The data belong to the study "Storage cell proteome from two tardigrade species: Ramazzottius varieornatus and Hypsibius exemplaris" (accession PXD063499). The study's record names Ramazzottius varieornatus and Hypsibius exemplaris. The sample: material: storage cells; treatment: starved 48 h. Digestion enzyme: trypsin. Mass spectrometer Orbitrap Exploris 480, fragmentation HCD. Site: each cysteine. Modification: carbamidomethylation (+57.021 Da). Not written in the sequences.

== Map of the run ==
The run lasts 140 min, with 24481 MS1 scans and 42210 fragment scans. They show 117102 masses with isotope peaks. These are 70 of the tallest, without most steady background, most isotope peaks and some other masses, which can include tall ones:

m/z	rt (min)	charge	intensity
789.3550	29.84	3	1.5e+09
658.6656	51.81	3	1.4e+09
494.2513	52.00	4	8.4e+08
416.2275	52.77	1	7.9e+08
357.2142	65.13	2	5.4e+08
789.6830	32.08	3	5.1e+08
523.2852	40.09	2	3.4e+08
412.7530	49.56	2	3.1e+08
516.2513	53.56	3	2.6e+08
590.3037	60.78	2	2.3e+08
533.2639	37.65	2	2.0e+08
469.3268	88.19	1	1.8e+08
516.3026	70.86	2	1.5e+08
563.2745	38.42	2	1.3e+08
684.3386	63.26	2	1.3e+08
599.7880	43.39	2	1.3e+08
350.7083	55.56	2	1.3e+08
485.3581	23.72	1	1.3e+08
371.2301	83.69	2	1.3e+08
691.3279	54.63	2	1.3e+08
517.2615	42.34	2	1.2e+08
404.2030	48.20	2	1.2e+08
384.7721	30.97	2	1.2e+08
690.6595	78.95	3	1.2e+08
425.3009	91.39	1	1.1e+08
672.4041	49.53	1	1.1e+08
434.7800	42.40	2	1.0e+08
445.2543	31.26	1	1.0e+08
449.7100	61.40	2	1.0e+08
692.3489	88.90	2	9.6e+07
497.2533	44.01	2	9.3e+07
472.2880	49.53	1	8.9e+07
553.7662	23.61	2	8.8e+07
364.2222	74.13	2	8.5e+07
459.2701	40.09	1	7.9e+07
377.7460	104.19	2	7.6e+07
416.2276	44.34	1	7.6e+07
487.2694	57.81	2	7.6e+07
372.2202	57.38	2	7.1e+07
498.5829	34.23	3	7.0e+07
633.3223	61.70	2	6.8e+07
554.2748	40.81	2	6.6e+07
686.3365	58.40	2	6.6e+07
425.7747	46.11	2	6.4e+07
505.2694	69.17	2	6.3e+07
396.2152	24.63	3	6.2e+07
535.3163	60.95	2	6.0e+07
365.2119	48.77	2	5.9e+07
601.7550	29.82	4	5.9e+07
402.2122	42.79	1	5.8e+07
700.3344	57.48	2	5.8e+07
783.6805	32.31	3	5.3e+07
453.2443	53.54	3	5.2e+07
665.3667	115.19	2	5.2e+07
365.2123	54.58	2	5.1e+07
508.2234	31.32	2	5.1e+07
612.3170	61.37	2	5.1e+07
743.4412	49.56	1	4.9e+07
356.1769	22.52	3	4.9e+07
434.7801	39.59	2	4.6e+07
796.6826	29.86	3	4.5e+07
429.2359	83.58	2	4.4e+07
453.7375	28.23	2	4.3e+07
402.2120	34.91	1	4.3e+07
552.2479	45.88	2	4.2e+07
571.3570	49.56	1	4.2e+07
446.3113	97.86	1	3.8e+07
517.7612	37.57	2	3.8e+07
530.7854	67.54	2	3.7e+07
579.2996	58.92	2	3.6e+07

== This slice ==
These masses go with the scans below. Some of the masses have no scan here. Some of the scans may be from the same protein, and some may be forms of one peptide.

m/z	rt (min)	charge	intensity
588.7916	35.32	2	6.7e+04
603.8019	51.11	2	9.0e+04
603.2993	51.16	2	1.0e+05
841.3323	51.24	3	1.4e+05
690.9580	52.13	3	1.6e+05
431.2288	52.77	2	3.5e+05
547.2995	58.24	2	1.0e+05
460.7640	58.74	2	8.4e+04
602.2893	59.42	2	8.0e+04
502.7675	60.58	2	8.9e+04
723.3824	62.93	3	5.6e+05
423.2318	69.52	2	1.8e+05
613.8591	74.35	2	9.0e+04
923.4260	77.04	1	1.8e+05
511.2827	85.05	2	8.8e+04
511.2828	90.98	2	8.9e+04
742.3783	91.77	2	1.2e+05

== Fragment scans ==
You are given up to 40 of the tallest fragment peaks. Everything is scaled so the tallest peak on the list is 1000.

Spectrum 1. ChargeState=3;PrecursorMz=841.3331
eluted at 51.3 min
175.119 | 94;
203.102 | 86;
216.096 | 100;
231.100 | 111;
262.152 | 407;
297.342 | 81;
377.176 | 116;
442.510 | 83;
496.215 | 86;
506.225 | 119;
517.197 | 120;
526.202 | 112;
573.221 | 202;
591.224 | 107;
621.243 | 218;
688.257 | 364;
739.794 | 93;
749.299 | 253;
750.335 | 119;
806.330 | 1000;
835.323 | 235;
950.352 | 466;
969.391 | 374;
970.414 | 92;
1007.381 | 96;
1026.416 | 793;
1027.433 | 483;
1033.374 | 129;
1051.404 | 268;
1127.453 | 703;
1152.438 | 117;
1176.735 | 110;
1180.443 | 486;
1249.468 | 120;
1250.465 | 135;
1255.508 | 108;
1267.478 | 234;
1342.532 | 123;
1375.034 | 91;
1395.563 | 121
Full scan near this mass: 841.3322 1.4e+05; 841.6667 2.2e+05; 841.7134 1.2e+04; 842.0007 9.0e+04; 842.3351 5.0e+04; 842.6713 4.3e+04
Plausible peptides: {"GRDEDDFDTESQTGYGQDEDSR": "99%"}
Protein: Uncharacterized protein (BV898_10876, A0A1W0WID1)
Peaks accounted for: {"175.12": "y(1)", "203.10": "int(TE-CO)", "216.10": "int(SQ)", "231.10": "int(TE)", "262.15": "y(2)", "377.18": "y(3)", "506.23": "y(4)", "517.20": "b(9)-H2O^2+", "526.20": "b(9)^2+", "573.22": "b(5)", "621.24": "y(5)", "688.26": "b(6)", "739.79": "b(13)-H2O^2+", "749.30": "y(6)", "806.33": "y(7)", "835.32": "b(7)", "950.35": "b(8)", "969.39": "y(8)", "1026.42": "y(9)", "1033.37": "b(9)-H2O", "1051.40": "b(9)", "1127.45": "y(10)", "1152.44": "a(10)", "1180.44": "b(10)", "1249.47": "b(11)-H2O", "1250.47": "b(11)-NH3", "1255.51": "y(11)", "1267.48": "b(11)", "1342.53": "y(12)"}

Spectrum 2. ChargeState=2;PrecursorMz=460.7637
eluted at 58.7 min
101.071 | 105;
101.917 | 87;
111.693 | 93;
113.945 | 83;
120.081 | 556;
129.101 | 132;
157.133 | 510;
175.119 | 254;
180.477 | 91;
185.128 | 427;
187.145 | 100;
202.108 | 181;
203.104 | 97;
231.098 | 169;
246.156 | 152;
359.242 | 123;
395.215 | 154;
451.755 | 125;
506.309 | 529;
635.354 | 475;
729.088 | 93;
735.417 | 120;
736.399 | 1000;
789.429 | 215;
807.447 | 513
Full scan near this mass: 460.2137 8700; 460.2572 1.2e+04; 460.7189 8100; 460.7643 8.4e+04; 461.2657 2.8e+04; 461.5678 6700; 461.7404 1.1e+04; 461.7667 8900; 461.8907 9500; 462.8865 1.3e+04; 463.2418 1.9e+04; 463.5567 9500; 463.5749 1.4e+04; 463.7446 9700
Plausible peptides: {"LATEFIAR": "99%"}
Protein: Uncharacterized protein (BV898_10876, A0A1W0WID1)
Peaks accounted for: {"120.08": "F immonium", "157.13": "a(2)", "175.12": "y(1)", "185.13": "b(2)", "203.10": "int(TE-CO)", "231.10": "int(TE)", "246.16": "y(2)", "359.24": "y(3)", "395.22": "y(7)-H2O^2+", "451.76": "parent-H2O^2+", "506.31": "y(4)", "635.35": "y(5)", "736.40": "y(6)", "789.43": "y(7)-H2O"}

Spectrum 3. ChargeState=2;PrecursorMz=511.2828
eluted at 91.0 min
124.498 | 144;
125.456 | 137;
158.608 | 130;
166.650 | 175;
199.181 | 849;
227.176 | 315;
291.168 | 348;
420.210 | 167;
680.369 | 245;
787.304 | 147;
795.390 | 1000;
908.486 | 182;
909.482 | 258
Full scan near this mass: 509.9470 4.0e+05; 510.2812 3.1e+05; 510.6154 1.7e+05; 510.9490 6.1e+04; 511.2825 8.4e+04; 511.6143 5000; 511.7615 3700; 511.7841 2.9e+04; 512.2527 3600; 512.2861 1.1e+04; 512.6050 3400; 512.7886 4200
Plausible peptides: {"LLDFLESGK": "85%", "LIDFLESGK": "15%"}
Protein: RNA helicase (BV898_06618, A0A1W0WW58)
Peaks accounted for (first sequence): {"199.18": "a(2)", "227.18": "b(2)", "291.17": "y(3)", "420.21": "y(4)", "680.37": "y(6)", "795.39": "y(7)", "908.49": "y(8)"}

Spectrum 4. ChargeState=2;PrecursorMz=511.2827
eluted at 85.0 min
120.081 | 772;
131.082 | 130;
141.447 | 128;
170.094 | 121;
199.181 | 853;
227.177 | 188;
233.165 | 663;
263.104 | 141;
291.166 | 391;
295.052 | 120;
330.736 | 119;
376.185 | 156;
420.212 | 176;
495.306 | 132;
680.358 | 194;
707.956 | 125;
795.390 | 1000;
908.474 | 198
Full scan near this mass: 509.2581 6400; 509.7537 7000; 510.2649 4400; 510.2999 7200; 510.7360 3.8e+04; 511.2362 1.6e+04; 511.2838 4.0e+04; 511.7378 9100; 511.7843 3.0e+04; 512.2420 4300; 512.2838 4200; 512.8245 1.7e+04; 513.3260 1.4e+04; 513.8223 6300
The same precursor as scan 3, but 6 min earlier. Shared peaks include that scan's b(2), y(3), y(4), y(6), y(7) and y(8).
Plausible peptides: {"LLDFLESGK": "85%", "LIDFLESGK": "15%"}
Protein: RNA helicase (BV898_06618, A0A1W0WW58)
Peaks accounted for (first sequence): {"120.08": "F immonium", "199.18": "a(2)", "227.18": "b(2)", "263.10": "int(DF)", "291.17": "y(3)", "376.19": "int(LDF)", "420.21": "y(4)", "680.36": "y(6)", "795.39": "y(7)", "908.47": "y(8)"}

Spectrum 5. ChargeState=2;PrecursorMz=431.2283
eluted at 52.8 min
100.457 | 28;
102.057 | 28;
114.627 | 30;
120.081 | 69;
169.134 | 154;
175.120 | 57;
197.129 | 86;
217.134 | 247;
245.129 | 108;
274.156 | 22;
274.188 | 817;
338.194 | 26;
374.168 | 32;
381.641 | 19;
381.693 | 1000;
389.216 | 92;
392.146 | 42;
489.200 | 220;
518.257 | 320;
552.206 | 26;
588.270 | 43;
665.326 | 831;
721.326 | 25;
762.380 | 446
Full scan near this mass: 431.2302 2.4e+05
Plausible peptides: {"VPFEDVR": "99%"}
Protein: a variant or close relative of glutathione transferase (BV898_03501, A0A1W0X571)
Peaks accounted for: {"102.06": "E immonium", "120.08": "F immonium", "169.13": "a(2)", "175.12": "y(1)", "197.13": "b(2)", "217.13": "int(PF-CO)", "245.13": "int(PF)", "274.19": "y(2)", "381.69": "y(6)^2+", "389.22": "y(3)", "392.15": "int(FED)", "489.20": "int(PFED)", "518.26": "y(4)", "588.27": "b(5)", "665.33": "y(5)", "762.38": "y(6)"}

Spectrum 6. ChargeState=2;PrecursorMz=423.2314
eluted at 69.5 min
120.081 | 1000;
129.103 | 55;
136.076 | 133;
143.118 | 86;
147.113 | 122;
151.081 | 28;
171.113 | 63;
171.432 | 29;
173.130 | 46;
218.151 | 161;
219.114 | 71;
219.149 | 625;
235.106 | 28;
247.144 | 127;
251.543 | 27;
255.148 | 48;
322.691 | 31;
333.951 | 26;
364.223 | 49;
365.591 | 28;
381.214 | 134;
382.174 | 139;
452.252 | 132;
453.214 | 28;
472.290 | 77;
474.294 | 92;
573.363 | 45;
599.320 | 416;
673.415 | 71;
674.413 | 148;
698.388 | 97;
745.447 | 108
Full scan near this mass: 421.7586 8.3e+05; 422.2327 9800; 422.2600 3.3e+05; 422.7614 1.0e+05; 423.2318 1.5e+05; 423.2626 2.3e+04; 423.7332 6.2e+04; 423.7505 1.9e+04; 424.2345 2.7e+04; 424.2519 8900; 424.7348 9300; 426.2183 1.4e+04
Plausible peptides: {"FVFAYAK": "99%"}
Protein: glutathione transferase (BV898_03501, A0A1W0X571)
Peaks accounted for: {"120.08": "F immonium", "129.10": "y(1)-H2O", "136.08": "Y immonium", "147.11": "y(1)", "218.15": "y(2)", "219.11": "int(FA)", "219.15": "a(2)", "235.11": "int(AY)", "247.14": "b(2)", "381.21": "y(3)", "382.17": "int(FAY)", "452.25": "y(4)", "453.21": "int(FAYA)", "599.32": "y(5)", "698.39": "y(6)"}

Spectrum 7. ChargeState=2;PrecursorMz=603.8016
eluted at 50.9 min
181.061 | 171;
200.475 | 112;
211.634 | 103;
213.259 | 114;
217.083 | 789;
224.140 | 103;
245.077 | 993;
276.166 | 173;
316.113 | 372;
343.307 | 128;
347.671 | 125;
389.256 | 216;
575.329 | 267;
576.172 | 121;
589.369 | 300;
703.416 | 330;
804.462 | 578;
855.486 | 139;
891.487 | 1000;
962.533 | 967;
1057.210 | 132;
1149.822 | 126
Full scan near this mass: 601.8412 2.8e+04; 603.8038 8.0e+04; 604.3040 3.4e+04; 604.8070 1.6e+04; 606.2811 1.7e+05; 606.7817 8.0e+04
Plausible peptides: {"DEASTNSLITR": "99%"}
Protein: Uncharacterized protein (BV898_10876, A0A1W0WID1)
Peaks accounted for: {"217.08": "a(2)", "245.08": "b(2)", "276.17": "y(2)", "316.11": "b(3)", "389.26": "y(3)", "589.37": "y(5)", "703.42": "y(6)", "804.46": "y(7)", "891.49": "y(8)", "962.53": "y(9)"}

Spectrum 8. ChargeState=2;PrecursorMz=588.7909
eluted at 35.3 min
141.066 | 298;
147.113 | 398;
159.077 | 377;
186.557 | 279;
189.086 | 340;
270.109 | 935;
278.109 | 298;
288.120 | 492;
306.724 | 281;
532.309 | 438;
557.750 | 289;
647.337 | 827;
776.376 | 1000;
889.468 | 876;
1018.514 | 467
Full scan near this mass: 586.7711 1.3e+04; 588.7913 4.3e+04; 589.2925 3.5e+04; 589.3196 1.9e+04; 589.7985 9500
Plausible peptides: {"ASELEDSAVQK": "99%"}
Protein: Uncharacterized protein (BV898_09753, A0A1W0WLN8)
Peaks accounted for: {"141.07": "b(2)-H2O", "147.11": "y(1)", "159.08": "b(2)", "270.11": "b(3)-H2O", "288.12": "b(3)", "532.31": "y(5)", "647.34": "y(6)", "776.38": "y(7)", "889.47": "y(8)", "1018.51": "y(9)"}

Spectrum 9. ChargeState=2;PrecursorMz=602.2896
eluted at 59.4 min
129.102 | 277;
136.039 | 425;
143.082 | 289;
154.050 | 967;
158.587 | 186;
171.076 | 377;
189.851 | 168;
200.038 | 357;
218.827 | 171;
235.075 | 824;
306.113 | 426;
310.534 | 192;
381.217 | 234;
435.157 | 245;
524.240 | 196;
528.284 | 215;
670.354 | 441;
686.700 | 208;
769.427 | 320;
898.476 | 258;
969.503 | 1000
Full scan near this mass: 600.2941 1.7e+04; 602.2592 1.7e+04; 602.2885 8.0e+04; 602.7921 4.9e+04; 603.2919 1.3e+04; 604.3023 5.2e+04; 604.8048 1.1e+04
Plausible peptides: {"SM(+15.99)AEVAAFYAK": "99%"}
Protein: RNA helicase (BV898_06618, A0A1W0WW58)
Peaks accounted for: {"129.10": "y(1)-H2O", "143.08": "int(AA)", "171.08": "b(2)-CH4SO", "235.08": "b(2)", "306.11": "b(3)", "381.22": "y(3)", "435.16": "b(4)", "528.28": "y(4)", "670.35": "y(6)", "769.43": "y(7)", "898.48": "y(8)", "969.50": "y(9)"}

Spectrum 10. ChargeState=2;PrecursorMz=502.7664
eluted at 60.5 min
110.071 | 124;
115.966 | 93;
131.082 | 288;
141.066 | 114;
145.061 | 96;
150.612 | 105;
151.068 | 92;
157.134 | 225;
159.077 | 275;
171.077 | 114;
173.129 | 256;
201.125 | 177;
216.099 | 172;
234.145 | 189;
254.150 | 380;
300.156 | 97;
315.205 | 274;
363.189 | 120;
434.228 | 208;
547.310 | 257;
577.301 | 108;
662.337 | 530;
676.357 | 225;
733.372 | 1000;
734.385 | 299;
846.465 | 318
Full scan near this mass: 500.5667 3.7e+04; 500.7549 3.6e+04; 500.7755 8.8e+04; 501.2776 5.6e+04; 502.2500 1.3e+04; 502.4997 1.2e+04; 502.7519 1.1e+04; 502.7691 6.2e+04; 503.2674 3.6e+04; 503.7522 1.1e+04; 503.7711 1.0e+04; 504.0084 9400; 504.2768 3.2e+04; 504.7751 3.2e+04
Plausible peptides: {"ASLADLAESK": "99%"}
Protein: Acyl-CoA synthetase short-chain family member 3, mitochondrial (BV898_01629, A0A1W0XAL1)
Peaks accounted for: {"131.08": "a(2)", "141.07": "b(2)-H2O", "159.08": "b(2)", "173.13": "int(SL-CO)", "201.13": "int(SL)", "234.15": "y(2)", "254.15": "b(3)-H2O", "300.16": "int(LAD)", "363.19": "y(3)", "434.23": "y(4)", "547.31": "y(5)", "662.34": "y(6)", "733.37": "y(7)", "846.47": "y(8)"}

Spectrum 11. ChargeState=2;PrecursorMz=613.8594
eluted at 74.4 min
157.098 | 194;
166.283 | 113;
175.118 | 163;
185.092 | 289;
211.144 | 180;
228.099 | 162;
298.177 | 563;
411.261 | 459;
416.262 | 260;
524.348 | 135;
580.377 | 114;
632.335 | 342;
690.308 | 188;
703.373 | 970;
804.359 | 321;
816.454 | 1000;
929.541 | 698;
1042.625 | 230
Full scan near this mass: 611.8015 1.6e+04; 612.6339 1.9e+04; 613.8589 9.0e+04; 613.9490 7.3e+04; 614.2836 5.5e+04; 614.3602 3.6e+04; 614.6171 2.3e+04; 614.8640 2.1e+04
Plausible peptides: {"SPILIATDVAAR": "99%"}
Protein: RNA helicase (BV898_06618, A0A1W0WW58)
Peaks accounted for: {"157.10": "a(2)", "175.12": "y(1)", "185.09": "b(2)", "211.14": "int(PI)", "298.18": "b(3)", "411.26": "b(4)", "416.26": "y(4)", "524.35": "b(5)", "632.34": "y(6)", "703.37": "y(7)", "816.45": "y(8)", "929.54": "y(9)", "1042.63": "y(10)"}

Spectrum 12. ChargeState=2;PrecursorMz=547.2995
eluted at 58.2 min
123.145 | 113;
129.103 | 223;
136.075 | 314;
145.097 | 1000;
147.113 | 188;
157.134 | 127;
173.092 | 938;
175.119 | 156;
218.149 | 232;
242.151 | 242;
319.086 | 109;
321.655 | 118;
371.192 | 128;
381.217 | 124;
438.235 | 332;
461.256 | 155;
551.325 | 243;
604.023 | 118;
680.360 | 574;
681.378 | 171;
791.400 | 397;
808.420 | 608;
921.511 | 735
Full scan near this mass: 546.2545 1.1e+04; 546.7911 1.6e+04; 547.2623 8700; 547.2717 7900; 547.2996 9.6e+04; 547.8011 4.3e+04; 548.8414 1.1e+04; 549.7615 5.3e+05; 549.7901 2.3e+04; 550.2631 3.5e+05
Plausible peptides: {"TALQEIGYAK": "99%"}
Protein: Acyl-CoA synthetase short-chain family member 3, mitochondrial (BV898_01629, A0A1W0XAL1)
Peaks accounted for: {"129.10": "y(1)-H2O", "136.08": "Y immonium", "145.10": "a(2)", "147.11": "y(1)", "173.09": "b(2)", "218.15": "y(2)", "242.15": "int(LQ)", "371.19": "int(LQE)", "381.22": "y(3)", "438.24": "y(4)", "461.26": "y(8)^2+", "551.33": "y(5)", "680.36": "y(6)", "791.40": "y(7)-NH3", "808.42": "y(7)", "921.51": "y(8)"}

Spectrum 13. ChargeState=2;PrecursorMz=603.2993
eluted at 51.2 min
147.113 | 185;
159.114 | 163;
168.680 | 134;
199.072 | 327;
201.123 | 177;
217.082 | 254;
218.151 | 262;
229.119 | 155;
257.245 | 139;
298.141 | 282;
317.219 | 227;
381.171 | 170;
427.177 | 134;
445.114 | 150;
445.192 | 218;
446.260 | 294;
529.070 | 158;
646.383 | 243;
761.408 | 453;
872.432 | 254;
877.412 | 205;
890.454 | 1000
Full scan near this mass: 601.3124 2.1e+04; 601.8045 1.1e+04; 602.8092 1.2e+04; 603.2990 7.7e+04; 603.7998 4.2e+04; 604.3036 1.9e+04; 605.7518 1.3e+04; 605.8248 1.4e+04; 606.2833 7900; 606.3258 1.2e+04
Plausible peptides: {"ESVEDTVEVAK": "99%"}
Protein: Uncharacterized protein (BV898_13545, A0A1W0WAM4)
Peaks accounted for: {"147.11": "y(1)", "199.07": "b(2)-H2O", "201.12": "y(2)-NH3", "217.08": "b(2)", "218.15": "y(2)", "229.12": "int(VE)", "298.14": "b(3)-H2O", "317.22": "y(3)", "427.18": "b(4)-H2O", "445.19": "b(4)", "446.26": "y(4)", "646.38": "y(6)", "761.41": "y(7)", "872.43": "y(8)-H2O", "890.45": "y(8)"}

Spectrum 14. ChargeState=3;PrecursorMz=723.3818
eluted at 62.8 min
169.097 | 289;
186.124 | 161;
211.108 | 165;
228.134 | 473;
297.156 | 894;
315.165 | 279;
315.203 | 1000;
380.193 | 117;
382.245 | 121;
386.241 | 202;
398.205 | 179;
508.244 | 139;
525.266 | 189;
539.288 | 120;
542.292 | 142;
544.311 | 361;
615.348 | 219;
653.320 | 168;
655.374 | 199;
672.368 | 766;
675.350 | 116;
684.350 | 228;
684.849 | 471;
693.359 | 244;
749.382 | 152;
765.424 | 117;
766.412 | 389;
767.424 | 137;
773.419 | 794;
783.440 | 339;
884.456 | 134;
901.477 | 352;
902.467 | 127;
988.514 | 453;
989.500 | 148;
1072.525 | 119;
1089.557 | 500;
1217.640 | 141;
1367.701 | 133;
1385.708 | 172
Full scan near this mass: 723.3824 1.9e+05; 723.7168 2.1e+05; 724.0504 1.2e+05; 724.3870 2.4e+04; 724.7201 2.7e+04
Plausible peptides: {"LNSLNLGAPAQTSQTGAGTAPAK": "99%"}
Protein: Elongation factor 1-delta (BV898_11892, A0A1W0WFA5)
Peaks accounted for: {"169.10": "int(AP)", "211.11": "b(2)-NH3", "228.13": "b(2)", "297.16": "b(3)-H2O", "315.17": "b(3)", "315.20": "y(3)", "386.24": "y(4)", "398.21": "int(PAQT)", "525.27": "b(5)-NH3", "542.29": "b(5)", "544.31": "y(6)", "615.35": "y(7)", "655.37": "b(6)", "672.37": "y(8)", "684.35": "y(15)-H2O^2+", "684.85": "y(15)-NH3^2+", "693.36": "y(15)^2+", "765.42": "b(8)-H2O", "766.41": "b(8)-NH3", "773.42": "y(9)", "783.44": "b(8)", "884.46": "y(10)-NH3", "901.48": "y(10)", "988.51": "y(11)", "1072.53": "y(12)-NH3", "1089.56": "y(12)", "1367.70": "y(15)-H2O", "1385.71": "y(15)"}

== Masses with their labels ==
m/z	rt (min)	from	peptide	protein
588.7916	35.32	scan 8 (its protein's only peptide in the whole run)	ASELEDSAVQK	Uncharacterized protein (A0A1W0WLN8) (rests on one peptide)
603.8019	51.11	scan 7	DEASTNSLITR	Uncharacterized protein (A0A1W0WID1)
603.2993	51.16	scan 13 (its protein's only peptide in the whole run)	ESVEDTVEVAK	Uncharacterized protein (A0A1W0WAM4) (rests on one peptide)
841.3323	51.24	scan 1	GRDEDDFDTESQTGYGQDEDSR	Uncharacterized protein (A0A1W0WID1)
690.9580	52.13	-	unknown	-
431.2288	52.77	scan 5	VPFEDVR	a variant or close relative of glutathione transferase (A0A1W0X571)
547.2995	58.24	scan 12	TALQEIGYAK	Acyl-CoA synthetase short-chain family member 3, mitochondrial (A0A1W0XAL1)
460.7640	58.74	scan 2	LATEFIAR	Uncharacterized protein (A0A1W0WID1)
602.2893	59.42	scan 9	SM(+15.99)AEVAAFYAK	RNA helicase (A0A1W0WW58)
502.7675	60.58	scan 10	ASLADLAESK	Acyl-CoA synthetase short-chain family member 3, mitochondrial (A0A1W0XAL1)
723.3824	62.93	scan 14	LNSLNLGAPAQTSQTGAGTAPAK	Elongation factor 1-delta (A0A1W0WFA5)
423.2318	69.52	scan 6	FVFAYAK	glutathione transferase (A0A1W0X571)
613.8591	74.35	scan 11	SPILIATDVAAR	RNA helicase (A0A1W0WW58)
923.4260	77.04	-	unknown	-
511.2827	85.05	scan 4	LLDFLESGK	RNA helicase (A0A1W0WW58)
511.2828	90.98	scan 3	LLDFLESGK	RNA helicase (A0A1W0WW58)
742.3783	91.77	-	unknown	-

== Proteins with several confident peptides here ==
- Scans 1, 2 and 7: 3 peptides of Uncharacterized protein (BV898_10876, A0A1W0WID1). These scans cover residues 226-247 and 314-332 of its 438 residues.
- Scans 3, 4, 9 and 11: 3 peptides of RNA helicase (BV898_06618, A0A1W0WW58). These scans cover residues 127-137, 286-294 and 450-461 of its 595 residues.
- Scans 5 and 6: 2 peptides of glutathione transferase (BV898_03501, A0A1W0X571) or of its close relatives.
- Scans 10 and 12: 2 peptides of Acyl-CoA synthetase short-chain family member 3, mitochondrial (BV898_01629, A0A1W0XAL1). These scans cover residues 654-663 and 682-691 of its 696 residues.